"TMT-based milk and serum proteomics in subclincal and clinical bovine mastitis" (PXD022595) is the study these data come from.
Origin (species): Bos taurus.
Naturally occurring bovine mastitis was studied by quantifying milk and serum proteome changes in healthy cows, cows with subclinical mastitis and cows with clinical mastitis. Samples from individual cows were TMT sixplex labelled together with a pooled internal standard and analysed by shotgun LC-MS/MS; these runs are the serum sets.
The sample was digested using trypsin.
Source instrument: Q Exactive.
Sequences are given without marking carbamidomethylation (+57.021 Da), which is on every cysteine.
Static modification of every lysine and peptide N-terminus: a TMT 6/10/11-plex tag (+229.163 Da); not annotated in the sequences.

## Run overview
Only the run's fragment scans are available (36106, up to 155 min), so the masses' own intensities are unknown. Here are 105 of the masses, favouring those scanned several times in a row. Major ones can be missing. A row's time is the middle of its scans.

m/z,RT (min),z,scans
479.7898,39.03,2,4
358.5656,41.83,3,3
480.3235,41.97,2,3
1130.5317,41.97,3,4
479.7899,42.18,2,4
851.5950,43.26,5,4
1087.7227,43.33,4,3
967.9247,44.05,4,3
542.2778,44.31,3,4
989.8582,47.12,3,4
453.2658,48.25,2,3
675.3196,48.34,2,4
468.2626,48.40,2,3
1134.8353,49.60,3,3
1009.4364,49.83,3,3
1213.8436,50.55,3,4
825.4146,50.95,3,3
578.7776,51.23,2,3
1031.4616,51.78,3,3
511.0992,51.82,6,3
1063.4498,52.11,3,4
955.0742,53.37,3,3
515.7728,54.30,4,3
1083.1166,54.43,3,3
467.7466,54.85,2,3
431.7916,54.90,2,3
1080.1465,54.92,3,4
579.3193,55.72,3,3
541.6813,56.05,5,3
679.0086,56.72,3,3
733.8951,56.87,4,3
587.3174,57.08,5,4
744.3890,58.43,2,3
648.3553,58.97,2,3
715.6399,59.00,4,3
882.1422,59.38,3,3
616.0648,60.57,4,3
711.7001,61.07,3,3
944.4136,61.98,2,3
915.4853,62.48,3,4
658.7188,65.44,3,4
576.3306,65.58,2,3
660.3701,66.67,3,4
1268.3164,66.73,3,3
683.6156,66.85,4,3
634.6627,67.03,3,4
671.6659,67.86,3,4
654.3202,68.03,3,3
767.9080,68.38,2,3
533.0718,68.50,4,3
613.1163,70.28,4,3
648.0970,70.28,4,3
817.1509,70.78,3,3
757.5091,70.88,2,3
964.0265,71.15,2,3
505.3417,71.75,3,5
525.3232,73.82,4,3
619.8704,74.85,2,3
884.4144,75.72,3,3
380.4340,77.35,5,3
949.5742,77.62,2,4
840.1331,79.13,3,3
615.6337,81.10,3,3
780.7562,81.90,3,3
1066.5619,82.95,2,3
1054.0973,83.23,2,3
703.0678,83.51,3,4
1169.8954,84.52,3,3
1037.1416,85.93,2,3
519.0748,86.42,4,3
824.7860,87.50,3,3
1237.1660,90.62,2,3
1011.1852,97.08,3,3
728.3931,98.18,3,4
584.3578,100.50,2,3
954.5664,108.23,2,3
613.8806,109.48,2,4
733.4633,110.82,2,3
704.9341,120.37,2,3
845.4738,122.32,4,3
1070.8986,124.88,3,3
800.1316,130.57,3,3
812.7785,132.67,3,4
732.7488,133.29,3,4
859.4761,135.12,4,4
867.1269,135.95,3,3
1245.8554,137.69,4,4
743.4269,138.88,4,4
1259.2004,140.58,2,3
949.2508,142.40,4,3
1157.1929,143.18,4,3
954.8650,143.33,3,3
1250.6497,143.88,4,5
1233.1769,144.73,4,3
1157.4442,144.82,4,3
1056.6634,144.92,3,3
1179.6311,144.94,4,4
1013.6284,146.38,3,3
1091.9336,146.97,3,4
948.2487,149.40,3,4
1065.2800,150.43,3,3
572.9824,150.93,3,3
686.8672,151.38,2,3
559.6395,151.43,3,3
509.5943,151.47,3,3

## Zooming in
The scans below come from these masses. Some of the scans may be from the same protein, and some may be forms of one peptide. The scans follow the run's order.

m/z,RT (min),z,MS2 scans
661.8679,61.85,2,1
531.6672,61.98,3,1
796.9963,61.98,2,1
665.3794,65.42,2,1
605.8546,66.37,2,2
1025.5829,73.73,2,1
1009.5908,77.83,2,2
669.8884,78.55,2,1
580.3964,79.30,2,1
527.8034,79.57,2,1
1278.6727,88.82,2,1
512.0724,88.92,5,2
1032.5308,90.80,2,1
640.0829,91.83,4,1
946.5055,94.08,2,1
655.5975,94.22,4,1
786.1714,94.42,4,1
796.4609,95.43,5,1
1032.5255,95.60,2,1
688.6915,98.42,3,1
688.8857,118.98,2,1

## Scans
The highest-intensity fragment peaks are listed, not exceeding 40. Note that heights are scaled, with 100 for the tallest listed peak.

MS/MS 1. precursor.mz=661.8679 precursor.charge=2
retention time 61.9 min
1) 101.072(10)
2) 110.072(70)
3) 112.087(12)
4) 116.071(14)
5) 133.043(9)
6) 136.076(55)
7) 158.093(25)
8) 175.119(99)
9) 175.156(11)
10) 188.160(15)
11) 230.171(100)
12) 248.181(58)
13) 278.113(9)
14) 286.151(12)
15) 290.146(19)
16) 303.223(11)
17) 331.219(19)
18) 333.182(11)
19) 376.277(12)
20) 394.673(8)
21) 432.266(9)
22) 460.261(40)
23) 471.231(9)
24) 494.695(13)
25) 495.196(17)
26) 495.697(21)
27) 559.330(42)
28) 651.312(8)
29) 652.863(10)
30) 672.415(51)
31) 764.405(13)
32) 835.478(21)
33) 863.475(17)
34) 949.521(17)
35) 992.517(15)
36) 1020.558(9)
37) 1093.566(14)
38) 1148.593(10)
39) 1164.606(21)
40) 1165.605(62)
Labelled peaks: 175.119 [y1 +R]; 764.405 [y6]; 863.475 [y7 +V]; 992.517 [y8 +E]; 331.219 [b1 +T]; 460.261 [b2 +E]; 559.330 [b3 +V]; 672.415 [b4 +L]; 835.478 [b5 +Y]; 949.521 [b6 +N]; 1020.558 [b7 +A]; 158.093 [y1-17]; 286.151 [y2-17]; 471.231 [y4-17]; 303.223 [a1]; 432.266 [a2]; 652.863 [parent-18(2+)]; 278.113 [int. YN]; 101.072 [Imm-Q]; 112.087 [Imm-R-17]; 136.076 [Imm-Y]; 230.171 [tag ion]
Plausible peptides: {"TEVLYNAQR": "99%"}
Protein: Protein HP-20 homolog (Q2KIT0)

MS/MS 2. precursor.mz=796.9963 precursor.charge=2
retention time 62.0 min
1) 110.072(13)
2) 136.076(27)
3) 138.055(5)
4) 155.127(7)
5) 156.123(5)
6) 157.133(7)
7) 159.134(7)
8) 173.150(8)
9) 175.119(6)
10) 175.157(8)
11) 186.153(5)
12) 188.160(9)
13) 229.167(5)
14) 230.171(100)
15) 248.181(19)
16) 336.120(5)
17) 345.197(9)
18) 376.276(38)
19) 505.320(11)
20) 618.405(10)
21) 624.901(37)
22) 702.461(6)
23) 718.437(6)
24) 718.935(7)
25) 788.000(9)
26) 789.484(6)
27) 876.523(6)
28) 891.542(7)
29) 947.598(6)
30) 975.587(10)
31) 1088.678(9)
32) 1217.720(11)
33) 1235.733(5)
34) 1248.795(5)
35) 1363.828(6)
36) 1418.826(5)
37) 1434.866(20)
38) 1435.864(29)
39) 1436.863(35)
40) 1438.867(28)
Labelled peaks: 376.276 [y1 +K]; 505.320 [y2 +E]; 618.405 [y3 +L]; 891.542 [y6 +SSV]; 1248.795 [y7 +K]; 624.901 [y7(2+)]; 345.197 [b1 +D]; 702.461 [b2 +K]; 789.484 [b3 +S]; 876.523 [b4 +S]; 975.587 [b5 +V]; 1088.678 [b6 +L]; 1217.720 [b7 +E]; 947.598 [a5]; 788.000 [parent-18(2+)]; 230.171 [tag ion]
Plausible peptides: {"DKSSVLEK": "99%"}
Protein: Protein HP-20 homolog (Q2KIT0)

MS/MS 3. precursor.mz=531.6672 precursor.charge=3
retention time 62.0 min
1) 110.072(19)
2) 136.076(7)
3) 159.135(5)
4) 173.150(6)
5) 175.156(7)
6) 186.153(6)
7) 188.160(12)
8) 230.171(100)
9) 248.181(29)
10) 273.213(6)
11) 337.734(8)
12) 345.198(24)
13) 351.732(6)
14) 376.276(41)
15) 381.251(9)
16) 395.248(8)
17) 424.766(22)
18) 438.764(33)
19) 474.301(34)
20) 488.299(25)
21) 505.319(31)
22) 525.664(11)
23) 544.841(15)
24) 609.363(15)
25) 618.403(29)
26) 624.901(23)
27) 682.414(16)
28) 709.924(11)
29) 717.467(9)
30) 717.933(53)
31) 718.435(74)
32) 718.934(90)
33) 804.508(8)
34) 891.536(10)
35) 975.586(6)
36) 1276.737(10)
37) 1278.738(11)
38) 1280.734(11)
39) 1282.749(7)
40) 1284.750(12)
The same neutral mass as scan 2, at another charge and at about the same time. The peaks in common include scan 2's b1, b5, y1, y2, y3, y6 and y7(2+).
Labelled peaks: 376.276 [y1 +K]; 505.319 [y2 +E]; 618.403 [y3 +L]; 717.467 [y4 +V]; 804.508 [y5 +S]; 891.536 [y6 +S]; 624.901 [y7(2+) +K]; 345.198 [b1 +D]; 351.732 [b2(2+) +K]; 395.248 [b3(2+) +S]; 438.764 [b4(2+) +S]; 975.586 [b5 +V]; 488.299 [b5(2+)]; 544.841 [b6(2+) +L]; 609.363 [b7(2+) +E]; 525.664 [parent-18(3+)]; 230.171 [tag ion]
Plausible peptides: {"DKSSVLEK": "99%"}
Protein: Protein HP-20 homolog (Q2KIT0)

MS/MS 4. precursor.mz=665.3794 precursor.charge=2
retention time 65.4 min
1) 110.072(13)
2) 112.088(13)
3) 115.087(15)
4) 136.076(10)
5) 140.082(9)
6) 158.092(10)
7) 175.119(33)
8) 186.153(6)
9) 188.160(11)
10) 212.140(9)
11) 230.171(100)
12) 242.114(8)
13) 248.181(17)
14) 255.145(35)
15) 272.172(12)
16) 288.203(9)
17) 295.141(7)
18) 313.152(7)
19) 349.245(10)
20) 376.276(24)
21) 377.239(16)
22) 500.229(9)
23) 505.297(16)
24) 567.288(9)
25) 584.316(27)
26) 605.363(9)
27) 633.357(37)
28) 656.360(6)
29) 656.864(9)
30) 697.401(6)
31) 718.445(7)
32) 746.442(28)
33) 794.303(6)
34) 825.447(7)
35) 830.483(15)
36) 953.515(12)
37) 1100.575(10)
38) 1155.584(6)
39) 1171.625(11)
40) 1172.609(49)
Labelled peaks: 175.119 [y1 +R]; 272.172 [y2 +P]; 584.316 [y6]; 697.401 [y7 +I]; 953.515 [y9 +QQ]; 377.239 [b1 +F]; 505.297 [b2 +Q]; 633.357 [b3 +Q]; 746.442 [b4 +I]; 158.092 [y1-17]; 255.145 [y2-17]; 567.288 [y6-17]; 349.245 [a1]; 605.363 [a3]; 718.445 [a4]; 656.864 [parent-17(2+)]; 242.114 [int. PGS]; 313.152 [int. PGSA]; 112.088 [Imm-R-17]; 230.171 [tag ion]
Plausible peptides: {"FQQIPGSAPR": "99%"}
Protein: Ig-like domain-containing protein (A0A3Q1LWV8)

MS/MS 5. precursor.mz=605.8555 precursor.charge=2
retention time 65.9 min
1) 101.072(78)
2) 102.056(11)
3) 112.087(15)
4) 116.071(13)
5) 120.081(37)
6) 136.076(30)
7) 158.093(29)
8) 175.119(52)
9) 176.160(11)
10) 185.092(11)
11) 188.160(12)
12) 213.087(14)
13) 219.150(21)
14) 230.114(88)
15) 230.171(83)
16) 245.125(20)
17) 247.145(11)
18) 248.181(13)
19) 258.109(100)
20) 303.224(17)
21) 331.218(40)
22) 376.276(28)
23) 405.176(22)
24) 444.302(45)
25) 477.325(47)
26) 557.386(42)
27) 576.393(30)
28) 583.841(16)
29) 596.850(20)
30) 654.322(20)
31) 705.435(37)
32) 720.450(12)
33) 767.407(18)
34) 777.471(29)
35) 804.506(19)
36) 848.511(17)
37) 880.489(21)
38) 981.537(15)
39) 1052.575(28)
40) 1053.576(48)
Labelled peaks: 175.119 [y1 +R]; 654.322 [y6]; 767.407 [y7 +I]; 880.489 [y8 +L]; 331.218 [b1 +T]; 444.302 [b2 +L]; 557.386 [b3 +I]; 720.450 [b4 +Y]; 777.471 [b5 +G]; 848.511 [b6 +A]; 158.093 [y1-17]; 245.125 [y2-17]; 303.224 [a1]; 596.850 [parent-18(2+)]; 230.114 [int. GAT]; 112.087 [Imm-R-17]; 136.076 [Imm-Y]; 230.171 [tag ion]
Plausible peptides: {"TLIYGATSR": "99%"}
Protein: Ig-like domain-containing protein (A0A3Q1LWV8)

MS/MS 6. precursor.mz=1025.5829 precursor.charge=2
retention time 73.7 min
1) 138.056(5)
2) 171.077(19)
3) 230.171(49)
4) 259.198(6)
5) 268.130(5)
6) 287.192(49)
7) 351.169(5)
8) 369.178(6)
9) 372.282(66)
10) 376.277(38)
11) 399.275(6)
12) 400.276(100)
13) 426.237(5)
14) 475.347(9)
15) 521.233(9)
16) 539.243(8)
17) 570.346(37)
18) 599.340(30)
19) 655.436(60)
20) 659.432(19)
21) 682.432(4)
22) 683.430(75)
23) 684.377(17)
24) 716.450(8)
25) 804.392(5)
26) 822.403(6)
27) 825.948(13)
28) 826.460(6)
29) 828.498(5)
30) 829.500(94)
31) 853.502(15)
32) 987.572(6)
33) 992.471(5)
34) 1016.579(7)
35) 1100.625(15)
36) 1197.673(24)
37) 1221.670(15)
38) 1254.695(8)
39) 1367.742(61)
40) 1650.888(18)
Labelled peaks: 376.277 [y1 +K]; 475.347 [y2 +V]; 659.432 [y4 +PS]; 716.450 [y5 +G]; 829.500 [y6 +P(+15.99)]; 987.572 [y8 +GT]; 1100.625 [y9 +P(+15.99)]; 1197.673 [y10 +P]; 599.340 [y10(2+)]; 1254.695 [y11 +G]; 1367.742 [y12 +P(+15.99)]; 684.377 [y12(2+)]; 1650.888 [y15 +P(+15.99)GL]; 825.948 [y15(2+)]; 287.192 [b1 +G]; 400.276 [b2 +I]; 570.346 [b4 +P(+15.99)G]; 683.430 [b5 +L]; 853.502 [b7 +P(+15.99)G]; 1221.670 [b11]; 259.198 [a1]; 372.282 [a2]; 655.436 [a5]; 1016.579 [parent-18(2+)]; 171.077 [int. P(+15.99)G]; 268.130 [int. P(+15.99)GP]; 369.178 [int. PP(+15.99)GT]; 230.171 [tag ion]
Plausible peptides: {"GIP(+15.99)GLP(+15.99)GPP(+15.99)GTP(+15.99)GPSVK": "75%"}
Protein: Protein HP-20 homolog (Q2KIT0), if the peptide is right

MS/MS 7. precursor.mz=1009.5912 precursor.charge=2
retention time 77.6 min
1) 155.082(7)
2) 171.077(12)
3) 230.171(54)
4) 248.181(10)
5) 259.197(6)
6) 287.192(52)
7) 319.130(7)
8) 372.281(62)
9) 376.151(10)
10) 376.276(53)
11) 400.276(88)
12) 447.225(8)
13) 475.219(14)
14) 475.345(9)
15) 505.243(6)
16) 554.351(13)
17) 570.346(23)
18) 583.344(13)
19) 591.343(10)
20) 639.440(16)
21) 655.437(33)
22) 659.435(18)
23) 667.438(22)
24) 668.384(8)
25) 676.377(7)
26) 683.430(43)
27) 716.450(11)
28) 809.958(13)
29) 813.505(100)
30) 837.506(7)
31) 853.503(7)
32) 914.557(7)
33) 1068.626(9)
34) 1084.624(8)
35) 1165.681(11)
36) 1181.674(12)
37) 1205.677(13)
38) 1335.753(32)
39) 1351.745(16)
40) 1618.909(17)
Labelled peaks: 376.276 [y1 +K]; 475.345 [y2 +V]; 659.435 [y4 +PS]; 716.450 [y5 +G]; 813.505 [y6 +P]; 914.557 [y7 +T]; 1084.624 [y9 +P(+15.99)G]; 1181.674 [y10 +P]; 591.343 [y10(2+)]; 1335.753 [y12 +PG]; 668.384 [y12(2+)]; 1618.909 [y15 +P(+15.99)GL]; 809.958 [y15(2+)]; 287.192 [b1 +G]; 400.276 [b2 +I]; 570.346 [b4 +P(+15.99)G]; 683.430 [b5 +L]; 837.506 [b7 +PG]; 1205.677 [b11]; 259.197 [a1]; 372.281 [a2]; 655.437 [a5]; 155.082 [int. PG]; 171.077 [int. P(+15.99)G]; 230.171 [tag ion]
Plausible peptides: {"GIP(+15.99)GLPGPP(+15.99)GTPGPSVK": "30%", "GIP(+15.99)GLP(+15.99)GPPGTPGPSVK": "25%", "GIPGLP(+15.99)GPP(+15.99)GTPGPSVK": "15%"}
Positional isomers that this scan does not fully resolve.
Protein: Protein HP-20 homolog (Q2KIT0), if the peptide is right

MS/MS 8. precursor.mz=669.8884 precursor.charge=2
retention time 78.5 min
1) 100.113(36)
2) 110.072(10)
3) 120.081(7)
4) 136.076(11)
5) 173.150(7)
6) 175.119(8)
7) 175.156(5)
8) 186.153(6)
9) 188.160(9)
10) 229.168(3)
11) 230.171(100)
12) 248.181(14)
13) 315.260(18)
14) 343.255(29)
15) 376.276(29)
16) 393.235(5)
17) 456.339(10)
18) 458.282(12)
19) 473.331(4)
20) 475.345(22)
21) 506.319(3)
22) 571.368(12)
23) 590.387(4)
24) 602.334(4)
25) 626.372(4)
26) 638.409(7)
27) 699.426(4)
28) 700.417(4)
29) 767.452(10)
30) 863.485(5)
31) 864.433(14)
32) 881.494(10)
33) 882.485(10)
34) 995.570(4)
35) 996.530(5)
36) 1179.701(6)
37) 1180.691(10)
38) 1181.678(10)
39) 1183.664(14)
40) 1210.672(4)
Labelled peaks: 376.276 [y1 +K]; 475.345 [y2 +V]; 881.494 [y6]; 996.530 [y7 +D]; 343.255 [b1 +L]; 458.282 [b2 +D]; 602.334 [b4 +GS]; 864.433 [b6 +FD]; 863.485 [y6-18]; 315.260 [a1]; 120.081 [Imm-F]; 230.171 [tag ion]
Plausible peptides: {"LDGSFDVK": "99%"}
Protein: Lipopolysaccharide-binding protein (LBP, Q2TBI0)

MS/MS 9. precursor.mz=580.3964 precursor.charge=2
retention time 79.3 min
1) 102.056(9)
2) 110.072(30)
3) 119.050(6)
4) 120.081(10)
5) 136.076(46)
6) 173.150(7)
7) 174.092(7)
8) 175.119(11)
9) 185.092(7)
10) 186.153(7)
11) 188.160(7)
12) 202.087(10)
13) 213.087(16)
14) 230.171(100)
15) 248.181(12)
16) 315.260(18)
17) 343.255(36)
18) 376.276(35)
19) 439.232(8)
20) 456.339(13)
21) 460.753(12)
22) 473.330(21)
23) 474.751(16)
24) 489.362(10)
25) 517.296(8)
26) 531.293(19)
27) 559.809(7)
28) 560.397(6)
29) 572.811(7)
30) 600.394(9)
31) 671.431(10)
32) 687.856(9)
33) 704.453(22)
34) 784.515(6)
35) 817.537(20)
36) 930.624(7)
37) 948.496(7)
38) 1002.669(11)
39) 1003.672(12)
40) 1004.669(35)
Labelled peaks: 376.276 [y1 +K]; 489.362 [y2 +L]; 560.397 [y3 +A]; 704.453 [y5 +GS]; 817.537 [y6 +L]; 343.255 [b1 +L]; 456.339 [b2 +L]; 600.394 [b4 +GS]; 671.431 [b5 +A]; 784.515 [b6 +L]; 315.260 [a1]; 230.171 [tag ion]
Plausible peptides: {"LLGSALK": "98%"}
Protein: Lipopolysaccharide-binding protein (LBP, Q2TBI0)

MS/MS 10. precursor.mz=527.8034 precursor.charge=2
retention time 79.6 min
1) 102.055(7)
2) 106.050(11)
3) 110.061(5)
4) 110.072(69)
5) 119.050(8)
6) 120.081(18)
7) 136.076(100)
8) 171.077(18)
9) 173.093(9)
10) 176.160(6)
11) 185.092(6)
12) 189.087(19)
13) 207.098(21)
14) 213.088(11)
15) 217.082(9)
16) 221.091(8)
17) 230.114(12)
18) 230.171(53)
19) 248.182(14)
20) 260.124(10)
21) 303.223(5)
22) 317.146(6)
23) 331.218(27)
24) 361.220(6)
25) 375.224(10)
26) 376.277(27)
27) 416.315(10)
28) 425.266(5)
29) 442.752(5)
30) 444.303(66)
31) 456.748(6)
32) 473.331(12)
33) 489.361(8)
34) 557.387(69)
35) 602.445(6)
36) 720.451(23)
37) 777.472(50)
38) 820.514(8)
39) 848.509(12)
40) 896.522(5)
Relative to scan 5, this peptide measures about 156.10 Da lighter. Recurring here: that scan's b1, b2, b3, b4, b5 and b6.
Labelled peaks: 106.050 [y1 +S]; 207.098 [y2 +T]; 331.218 [b1 +T]; 444.303 [b2 +L]; 557.387 [b3 +I]; 720.451 [b4 +Y]; 777.472 [b5 +G]; 848.509 [b6 +A]; 189.087 [y2-18]; 260.124 [y3-18]; 317.146 [y4-18]; 303.223 [a1]; 820.514 [a6]; 173.093 [int. AT]; 221.091 [int. YG]; 230.114 [int. GAT]; 136.076 [Imm-Y]; 230.171 [tag ion]
Plausible peptides: {"TLIYGATS": "99%"}
Protein: Ig-like domain-containing protein (A0A3Q1LWV8)

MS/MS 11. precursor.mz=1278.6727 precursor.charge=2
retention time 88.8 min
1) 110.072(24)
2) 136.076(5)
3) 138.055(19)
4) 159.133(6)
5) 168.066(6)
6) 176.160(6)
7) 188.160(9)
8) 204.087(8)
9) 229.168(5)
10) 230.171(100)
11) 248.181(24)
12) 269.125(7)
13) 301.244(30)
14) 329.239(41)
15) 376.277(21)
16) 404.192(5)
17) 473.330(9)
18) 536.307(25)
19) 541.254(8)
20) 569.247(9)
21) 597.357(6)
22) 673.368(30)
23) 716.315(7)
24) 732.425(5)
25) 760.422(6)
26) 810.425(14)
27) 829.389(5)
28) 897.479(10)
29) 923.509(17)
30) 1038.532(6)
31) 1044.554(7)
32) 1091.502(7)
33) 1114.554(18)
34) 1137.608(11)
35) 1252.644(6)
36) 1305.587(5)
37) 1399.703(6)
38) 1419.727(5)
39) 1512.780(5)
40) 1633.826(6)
Labelled peaks: 376.277 [y1 +K]; 536.307 [y2 +C]; 673.368 [y3 +H]; 810.425 [y4 +H]; 923.509 [y5 +L]; 1038.532 [y6 +D]; 1137.608 [y7 +V]; 1252.644 [y8 +D]; 1399.703 [y9 +F]; 1512.780 [y10 +L]; 1114.554 [y16(2+)]; 329.239 [b1 +V]; 597.357 [b4 +PGN]; 760.422 [b5 +Y]; 897.479 [b6 +H]; 1044.554 [b7 +F]; 1419.727 [b10 +LFD]; 1633.826 [b12 +VD]; 301.244 [a1]; 732.425 [a5]; 269.125 [int. PGN]; 569.247 [int. PGNYH]; 716.315 [int. PGNYHF]; 110.072 [Imm-H]; 136.076 [Imm-Y]; 230.171 [tag ion]
Plausible peptides: {"VPGNYHFLFDVDLHHCK": "99%"}
Protein: Protein HP-20 homolog (Q2KIT0)

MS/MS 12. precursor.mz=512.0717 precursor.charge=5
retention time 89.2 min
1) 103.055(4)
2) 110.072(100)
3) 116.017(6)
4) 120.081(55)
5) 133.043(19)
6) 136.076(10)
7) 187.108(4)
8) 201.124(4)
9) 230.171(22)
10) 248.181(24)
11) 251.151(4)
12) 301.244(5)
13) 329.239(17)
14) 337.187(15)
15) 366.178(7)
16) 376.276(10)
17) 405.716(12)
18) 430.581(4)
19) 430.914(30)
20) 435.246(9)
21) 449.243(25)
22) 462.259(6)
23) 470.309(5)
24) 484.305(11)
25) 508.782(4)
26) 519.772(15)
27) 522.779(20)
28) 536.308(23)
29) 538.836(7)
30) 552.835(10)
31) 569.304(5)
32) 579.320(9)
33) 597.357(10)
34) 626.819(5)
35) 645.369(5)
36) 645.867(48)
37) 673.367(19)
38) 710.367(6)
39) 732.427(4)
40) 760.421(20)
Same neutral mass as scan 11, in a different charge state and at about the same time. The peaks in common include scan 11's b1, b4, b5, y1, y2 and y3.
Labelled peaks: 376.276 [y1 +K]; 536.308 [y2 +C]; 673.367 [y3 +H]; 337.187 [y3(2+)]; 405.716 [y4(2+) +H]; 462.259 [y5(2+) +L]; 519.772 [y6(2+) +D]; 569.304 [y7(2+) +V]; 626.819 [y8(2+) +D]; 329.239 [b1 +V]; 597.357 [b4 +PGN]; 760.421 [b5 +Y]; 449.243 [b6(2+) +H]; 522.779 [b7(2+) +F]; 579.320 [b8(2+) +L]; 710.367 [b10(2+) +FD]; 301.244 [a1]; 732.427 [a5]; 251.151 [int. LH]; 366.178 [int. DLH]; 110.072 [Imm-H]; 120.081 [Imm-F]; 133.043 [Imm-C(cam)]; 136.076 [Imm-Y]; 230.171 [tag ion]
Plausible peptides: {"VPGNYHFLFDVDLHHCK": "99%"}
Protein: Protein HP-20 homolog (Q2KIT0)

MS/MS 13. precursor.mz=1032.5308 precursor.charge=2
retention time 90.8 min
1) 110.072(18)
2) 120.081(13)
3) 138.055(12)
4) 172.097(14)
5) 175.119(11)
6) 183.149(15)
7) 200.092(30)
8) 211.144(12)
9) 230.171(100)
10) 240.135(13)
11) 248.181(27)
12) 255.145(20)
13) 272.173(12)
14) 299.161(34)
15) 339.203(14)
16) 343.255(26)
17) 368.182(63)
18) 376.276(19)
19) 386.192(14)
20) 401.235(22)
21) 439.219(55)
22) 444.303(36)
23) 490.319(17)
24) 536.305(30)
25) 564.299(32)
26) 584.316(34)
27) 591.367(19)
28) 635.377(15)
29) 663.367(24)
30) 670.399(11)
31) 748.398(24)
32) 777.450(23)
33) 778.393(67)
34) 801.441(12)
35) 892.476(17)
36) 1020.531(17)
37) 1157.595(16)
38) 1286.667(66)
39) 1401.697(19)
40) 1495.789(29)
Relative to scan 4, the neutral mass is about 734.30 Da heavier. Shared peaks include scan 4's y1, y2 and y6.
Labelled peaks: 175.119 [y1 +R]; 272.173 [y2 +P]; 584.316 [y6]; 1286.667 [y11]; 1401.697 [y12 +N(+0.98)]; 401.235 [b2 +GN]; 564.299 [b3 +Y]; 663.367 [b4 +V]; 778.393 [b5 +N(+0.98)]; 255.145 [y2-17]; 536.305 [a3]; 635.377 [a4]; 339.203 [int. QIP]; 120.081 [Imm-F]; 230.171 [tag ion]
Plausible peptides: {"GNYVN(+0.98)WFQQIPGSAPR": "90%"}
Protein: Ig-like domain-containing protein (A0A3Q1LWV8)

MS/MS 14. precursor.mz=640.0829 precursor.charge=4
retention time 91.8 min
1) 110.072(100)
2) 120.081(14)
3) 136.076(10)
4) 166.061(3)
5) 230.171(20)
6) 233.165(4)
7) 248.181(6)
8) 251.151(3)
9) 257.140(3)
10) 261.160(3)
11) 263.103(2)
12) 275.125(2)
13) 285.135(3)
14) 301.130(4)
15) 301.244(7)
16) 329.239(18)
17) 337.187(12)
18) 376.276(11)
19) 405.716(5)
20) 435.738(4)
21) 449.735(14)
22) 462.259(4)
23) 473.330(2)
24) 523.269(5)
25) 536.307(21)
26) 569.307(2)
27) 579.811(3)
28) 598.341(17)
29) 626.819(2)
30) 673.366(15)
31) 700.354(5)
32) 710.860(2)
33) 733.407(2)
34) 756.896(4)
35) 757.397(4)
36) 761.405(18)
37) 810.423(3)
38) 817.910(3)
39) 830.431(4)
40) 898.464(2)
Relative to scan 11, this peptide measures about 0.97 Da heavier. Recurring here: scan 11's b1, y1, y2, y3 and y4. Moved by the same mass: that scan's b4 to 598.341, b5 to 761.405, b6 to 898.464.
Labelled peaks: 376.276 [y1 +K]; 536.307 [y2 +C]; 673.366 [y3 +H]; 337.187 [y3(2+)]; 810.423 [y4 +H]; 405.716 [y4(2+)]; 462.259 [y5(2+) +L]; 569.307 [y7(2+) +VD]; 626.819 [y8(2+) +D]; 700.354 [y9(2+) +F]; 756.896 [y10(2+) +L]; 830.431 [y11(2+) +F]; 329.239 [b1 +V]; 598.341 [b4 +PGN(+0.98)]; 761.405 [b5 +Y]; 898.464 [b6 +H]; 449.735 [b6(2+)]; 523.269 [b7(2+) +F]; 579.811 [b8(2+) +L]; 710.860 [b10(2+) +FD]; 817.910 [b12(2+) +VD]; 301.244 [a1]; 733.407 [a5]; 233.165 [int. FL-28]; 251.151 [int. LH]; 257.140 [int. HF-28]; 261.160 [int. FL]; 263.103 [int. FD]; 275.125 [int. HH]; 285.135 [int. HF]; 301.130 [int. YH]; 110.072 [Imm-H]; 120.081 [Imm-F]; 136.076 [Imm-Y]; 230.171 [tag ion]; 757.397 [y10(2+) 13C]
Plausible peptides: {"VPGN(+0.98)YHFLFDVDLHHCK": "95%"}
Protein: Protein HP-20 homolog (Q2KIT0)

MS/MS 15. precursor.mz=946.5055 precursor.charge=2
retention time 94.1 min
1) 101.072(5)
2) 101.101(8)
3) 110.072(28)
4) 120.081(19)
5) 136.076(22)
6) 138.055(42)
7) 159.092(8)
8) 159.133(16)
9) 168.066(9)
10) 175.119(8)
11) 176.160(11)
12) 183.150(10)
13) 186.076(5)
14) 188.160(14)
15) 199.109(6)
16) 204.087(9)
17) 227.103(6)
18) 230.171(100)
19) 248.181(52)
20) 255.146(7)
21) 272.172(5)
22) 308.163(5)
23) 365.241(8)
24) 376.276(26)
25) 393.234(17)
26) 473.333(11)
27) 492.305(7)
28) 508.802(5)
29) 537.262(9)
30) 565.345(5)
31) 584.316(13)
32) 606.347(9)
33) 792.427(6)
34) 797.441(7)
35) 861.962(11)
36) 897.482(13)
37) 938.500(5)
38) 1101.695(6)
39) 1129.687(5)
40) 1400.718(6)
Against scan 4, the neutral mass is about 562.25 Da heavier. Recurring here: that scan's y1, y2 and y6.
Labelled peaks: 175.119 [y1 +R]; 272.172 [y2 +P]; 584.316 [y6]; 1400.718 [y12]; 393.234 [b1 +Y]; 492.305 [b2 +V]; 606.347 [b3 +N]; 792.427 [b4 +W]; 255.146 [y2-17]; 365.241 [a1]; 101.072 [Imm-Q]; 120.081 [Imm-F]; 136.076 [Imm-Y]; 159.092 [Imm-W]; 230.171 [tag ion]
Plausible peptides: {"YVNWFQQIPGSAPR": "99%"}
Protein: Ig-like domain-containing protein (A0A3Q1LWV8)

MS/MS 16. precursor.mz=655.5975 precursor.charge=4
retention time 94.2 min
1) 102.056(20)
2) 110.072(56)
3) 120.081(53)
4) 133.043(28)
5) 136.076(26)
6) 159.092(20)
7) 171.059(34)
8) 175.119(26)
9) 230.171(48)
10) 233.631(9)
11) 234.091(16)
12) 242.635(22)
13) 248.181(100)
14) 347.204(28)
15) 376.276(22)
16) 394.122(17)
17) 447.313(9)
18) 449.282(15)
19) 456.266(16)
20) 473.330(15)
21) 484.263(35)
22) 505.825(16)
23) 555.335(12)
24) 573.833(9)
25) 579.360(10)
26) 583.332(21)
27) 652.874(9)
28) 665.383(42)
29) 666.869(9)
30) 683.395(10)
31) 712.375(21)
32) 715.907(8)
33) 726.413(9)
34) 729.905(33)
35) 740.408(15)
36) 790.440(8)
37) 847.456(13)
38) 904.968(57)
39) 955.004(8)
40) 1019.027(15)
Labelled peaks: none made
Plausible peptides: none found

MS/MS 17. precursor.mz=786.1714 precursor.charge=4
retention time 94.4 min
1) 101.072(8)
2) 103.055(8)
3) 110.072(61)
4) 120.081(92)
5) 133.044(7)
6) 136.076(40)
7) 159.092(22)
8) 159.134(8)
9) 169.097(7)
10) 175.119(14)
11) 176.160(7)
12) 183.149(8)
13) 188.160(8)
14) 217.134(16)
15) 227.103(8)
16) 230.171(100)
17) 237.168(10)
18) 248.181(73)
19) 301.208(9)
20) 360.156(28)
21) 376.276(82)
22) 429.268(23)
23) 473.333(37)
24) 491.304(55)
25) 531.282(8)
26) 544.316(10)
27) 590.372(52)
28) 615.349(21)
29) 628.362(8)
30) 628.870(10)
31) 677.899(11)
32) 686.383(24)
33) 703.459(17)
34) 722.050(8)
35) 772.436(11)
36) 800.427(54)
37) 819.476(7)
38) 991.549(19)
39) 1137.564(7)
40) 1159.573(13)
Labelled peaks: 376.276 [y1 +K]; 491.304 [y2 +D]; 590.372 [y3 +V]; 703.459 [y4 +L]; 991.549 [y14(2+)]; 301.208 [b1 +A]; 429.268 [b2 +Q]; 615.349 [b3 +W]; 686.383 [b4 +A]; 800.427 [b5 +N]; 1159.573 [b8 +PFD]; 1137.564 [b17-17(2+)]; 772.436 [a5]; 360.156 [int. PFD]; 101.072 [Imm-Q]; 120.081 [Imm-F]; 159.092 [Imm-W]; 230.171 [tag ion]
Plausible peptides: {"AQWANPFDPSKTEEGSSFLVDK isolated at M+1": "90%"}
Protein: Thyroxine-binding globulin (SERPINA7, Q9TT36)

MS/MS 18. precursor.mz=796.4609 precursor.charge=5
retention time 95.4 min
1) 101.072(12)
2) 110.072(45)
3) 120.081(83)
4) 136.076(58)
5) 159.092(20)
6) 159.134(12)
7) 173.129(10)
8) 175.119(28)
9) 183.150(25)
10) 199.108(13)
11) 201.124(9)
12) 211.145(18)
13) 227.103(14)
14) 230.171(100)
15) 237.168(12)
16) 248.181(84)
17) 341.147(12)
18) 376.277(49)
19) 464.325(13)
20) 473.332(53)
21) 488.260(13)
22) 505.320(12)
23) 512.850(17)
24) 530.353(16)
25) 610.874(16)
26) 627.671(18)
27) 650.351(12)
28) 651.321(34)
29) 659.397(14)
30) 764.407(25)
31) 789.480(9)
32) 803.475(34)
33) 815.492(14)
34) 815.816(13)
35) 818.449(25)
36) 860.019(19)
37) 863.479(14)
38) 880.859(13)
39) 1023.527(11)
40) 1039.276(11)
Labelled peaks: 175.119 [y1 +R]; 488.260 [y4 +NAQ]; 651.321 [y5 +Y]; 764.407 [b5]; 863.479 [b6 +V]; 610.874 [b7(2+) +K]; 803.475 [b11(2+)]; 860.019 [b12(2+) +L]; 815.492 [b17(3+)]; 880.859 [b19(3+) +PV]; 101.072 [Imm-Q]; 120.081 [Imm-F]; 136.076 [Imm-Y]; 230.171 [tag ion]
Plausible peptides: {"QSAFTVKLSGQLPSPSKPVPFTEVLYNAQR isolated at M+1": "90%"}
Protein: Protein HP-20 homolog (Q2KIT0)

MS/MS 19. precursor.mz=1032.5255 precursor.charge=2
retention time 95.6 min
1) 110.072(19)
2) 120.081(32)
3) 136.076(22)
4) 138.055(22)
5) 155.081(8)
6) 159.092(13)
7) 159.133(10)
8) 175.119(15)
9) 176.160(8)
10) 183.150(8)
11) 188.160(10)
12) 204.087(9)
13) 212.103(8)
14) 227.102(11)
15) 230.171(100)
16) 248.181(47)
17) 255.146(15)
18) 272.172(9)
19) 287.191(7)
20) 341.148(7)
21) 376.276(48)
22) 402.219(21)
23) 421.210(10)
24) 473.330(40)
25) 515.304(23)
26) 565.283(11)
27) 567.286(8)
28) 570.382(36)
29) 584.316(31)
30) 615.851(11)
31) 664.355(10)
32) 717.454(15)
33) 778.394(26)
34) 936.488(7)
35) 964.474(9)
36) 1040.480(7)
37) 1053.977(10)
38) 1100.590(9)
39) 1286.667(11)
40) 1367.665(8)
The same precursor as scan 13, but 5 min later. A modification may sit on another residue here, which would move the fragments between the two sites. Recurring here: that scan's b5, y1, y2, y6 and y11.
Labelled peaks: 175.119 [y1 +R]; 272.172 [y2 +P]; 584.316 [y6]; 1100.590 [y10]; 1286.667 [y11 +W]; 287.191 [b1 +G]; 402.219 [b2 +N(+0.98)]; 565.283 [b3 +Y]; 664.355 [b4 +V]; 778.394 [b5 +N]; 964.474 [b6 +W]; 1367.665 [b9 +FQQ]; 255.146 [y2-17]; 567.286 [y6-17]; 936.488 [y9-17]; 120.081 [Imm-F]; 136.076 [Imm-Y]; 159.092 [Imm-W]; 230.171 [tag ion]
Plausible peptides: {"GN(+0.98)YVNWFQQIPGSAPR": "90%"}
Protein: Ig-like domain-containing protein (A0A3Q1LWV8)

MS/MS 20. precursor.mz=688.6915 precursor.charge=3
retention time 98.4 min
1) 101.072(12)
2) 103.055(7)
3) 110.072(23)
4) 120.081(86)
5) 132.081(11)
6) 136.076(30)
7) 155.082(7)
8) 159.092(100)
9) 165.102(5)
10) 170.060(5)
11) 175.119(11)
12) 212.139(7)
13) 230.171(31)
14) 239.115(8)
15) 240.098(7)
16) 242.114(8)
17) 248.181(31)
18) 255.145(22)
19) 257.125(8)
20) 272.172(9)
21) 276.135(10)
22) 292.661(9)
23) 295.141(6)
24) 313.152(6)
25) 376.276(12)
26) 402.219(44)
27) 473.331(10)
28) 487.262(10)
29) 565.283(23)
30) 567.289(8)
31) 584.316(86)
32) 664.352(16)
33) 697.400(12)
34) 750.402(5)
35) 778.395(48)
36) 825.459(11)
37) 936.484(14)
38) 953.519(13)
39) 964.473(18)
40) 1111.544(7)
Same neutral mass as scan 13, at another charge, but 8 min later. A modification may sit on another residue here, which would move the fragments between the two sites. Recurring here: that scan's b5, y1, y2 and y6.
Labelled peaks: 175.119 [y1 +R]; 272.172 [y2 +P]; 487.262 [y5 +GSA]; 584.316 [y6 +P]; 292.661 [y6(2+)]; 697.400 [y7 +I]; 825.459 [y8 +Q]; 953.519 [y9 +Q]; 402.219 [b2 +GN(+0.98)]; 565.283 [b3 +Y]; 664.352 [b4 +V]; 778.395 [b5 +N]; 964.473 [b6 +W]; 1111.544 [b7 +F]; 255.145 [y2-17]; 567.289 [y6-17]; 936.484 [y9-17]; 750.402 [a5]; 155.082 [int. PG]; 242.114 [int. PGS]; 257.125 [int. QQ]; 276.135 [int. FQ]; 313.152 [int. PGSA]; 101.072 [Imm-Q]; 120.081 [Imm-F]; 136.076 [Imm-Y]; 159.092 [Imm-W]; 230.171 [tag ion]
Plausible peptides: {"GN(+0.98)YVNWFQQIPGSAPR": "98%"}
Protein: Ig-like domain-containing protein (A0A3Q1LWV8)

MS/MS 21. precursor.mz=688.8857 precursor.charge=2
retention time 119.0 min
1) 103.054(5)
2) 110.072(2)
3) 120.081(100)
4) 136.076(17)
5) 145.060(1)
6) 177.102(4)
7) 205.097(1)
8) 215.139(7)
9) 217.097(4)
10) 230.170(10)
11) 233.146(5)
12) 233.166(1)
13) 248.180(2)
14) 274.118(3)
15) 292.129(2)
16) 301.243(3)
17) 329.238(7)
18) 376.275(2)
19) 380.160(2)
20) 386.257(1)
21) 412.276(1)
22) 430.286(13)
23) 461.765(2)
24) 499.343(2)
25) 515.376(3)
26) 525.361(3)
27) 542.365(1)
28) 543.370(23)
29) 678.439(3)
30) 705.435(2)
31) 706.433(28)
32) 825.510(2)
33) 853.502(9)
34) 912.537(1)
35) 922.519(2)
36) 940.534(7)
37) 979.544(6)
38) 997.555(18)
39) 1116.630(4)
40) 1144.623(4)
Labelled peaks: 233.146 [y2 +LT]; 329.238 [b1 +V]; 430.286 [b2 +T]; 543.370 [b3 +I]; 706.433 [b4 +Y]; 853.502 [b5 +F]; 940.534 [b6 +S]; 997.555 [b7 +G]; 1144.623 [b8 +F]; 215.139 [y2-18]; 412.276 [b2-18]; 525.361 [b3-18]; 922.519 [b6-18]; 979.544 [b7-18]; 301.243 [a1]; 515.376 [a3]; 678.439 [a4]; 825.510 [a5]; 912.537 [a6]; 1116.630 [a8]; 145.060 [int. SG]; 177.102 [int. GF-28]; 205.097 [int. GF]; 274.118 [int. FSG-18]; 292.129 [int. FSG]; 120.081 [Imm-F]; 136.076 [Imm-Y]; 230.170 [tag ion]
Plausible peptides: {"VTIYFSGFLT": "99%"}
Protein: Protein HP-20 homolog (Q2KIT0)

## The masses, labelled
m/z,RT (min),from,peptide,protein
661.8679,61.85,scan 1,TEVLYNAQR,Protein HP-20 homolog (Q2KIT0)
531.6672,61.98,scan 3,DKSSVLEK,Protein HP-20 homolog (Q2KIT0)
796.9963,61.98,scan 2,DKSSVLEK,Protein HP-20 homolog (Q2KIT0)
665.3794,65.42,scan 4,FQQIPGSAPR,Ig-like domain-containing protein (A0A3Q1LWV8)
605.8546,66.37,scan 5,TLIYGATSR,Ig-like domain-containing protein (A0A3Q1LWV8)
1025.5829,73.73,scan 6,GIP(+15.99)GLP(+15.99)GPP(+15.99)GTP(+15.99)GPSVK (uncertain),"Protein HP-20 homolog (Q2KIT0), if the peptide is right"
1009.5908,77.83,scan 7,GIP(+15.99)GLPGPP(+15.99)GTPGPSVK (only a guess),"Protein HP-20 homolog (Q2KIT0), if the peptide is right"
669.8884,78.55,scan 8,LDGSFDVK,LBP
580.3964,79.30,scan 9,LLGSALK,LBP
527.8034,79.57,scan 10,TLIYGATS,Ig-like domain-containing protein (A0A3Q1LWV8)
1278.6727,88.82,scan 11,VPGNYHFLFDVDLHHCK,Protein HP-20 homolog (Q2KIT0)
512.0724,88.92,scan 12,VPGNYHFLFDVDLHHCK,Protein HP-20 homolog (Q2KIT0)
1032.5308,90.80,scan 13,GNYVN(+0.98)WFQQIPGSAPR,Ig-like domain-containing protein (A0A3Q1LWV8)
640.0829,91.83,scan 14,VPGN(+0.98)YHFLFDVDLHHCK,Protein HP-20 homolog (Q2KIT0)
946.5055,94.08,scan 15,YVNWFQQIPGSAPR,Ig-like domain-containing protein (A0A3Q1LWV8)
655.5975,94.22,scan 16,no label,-
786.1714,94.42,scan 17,AQWANPFDPSKTEEGSSFLVDK isolated at M+1,SERPINA7
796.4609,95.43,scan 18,QSAFTVKLSGQLPSPSKPVPFTEVLYNAQR isolated at M+1,Protein HP-20 homolog (Q2KIT0)
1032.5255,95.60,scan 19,GN(+0.98)YVNWFQQIPGSAPR,Ig-like domain-containing protein (A0A3Q1LWV8)
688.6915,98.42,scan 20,GN(+0.98)YVNWFQQIPGSAPR,Ig-like domain-containing protein (A0A3Q1LWV8)
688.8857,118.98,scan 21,VTIYFSGFLT,Protein HP-20 homolog (Q2KIT0)

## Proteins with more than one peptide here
- Scans 1, 2, 3, 11, 12, 14, 18 and 21: 5 peptides of Protein HP-20 homolog (Q2KIT0). These scans cover residues 68-97, 110-126, 134-141 and 182-191 of its 191 residues. Scans 6 and 7 may belong here too.
- Scans 4, 5, 10, 13, 15, 19 and 20: 5 peptides of Ig-like domain-containing protein (A0A3Q1LWV8). These scans cover residues 32-56 of its 103 residues.
- Scans 8 and 9: 2 peptides of Lipopolysaccharide-binding protein (LBP, Q2TBI0). These scans cover residues 88-94 and 125-132 of its 481 residues.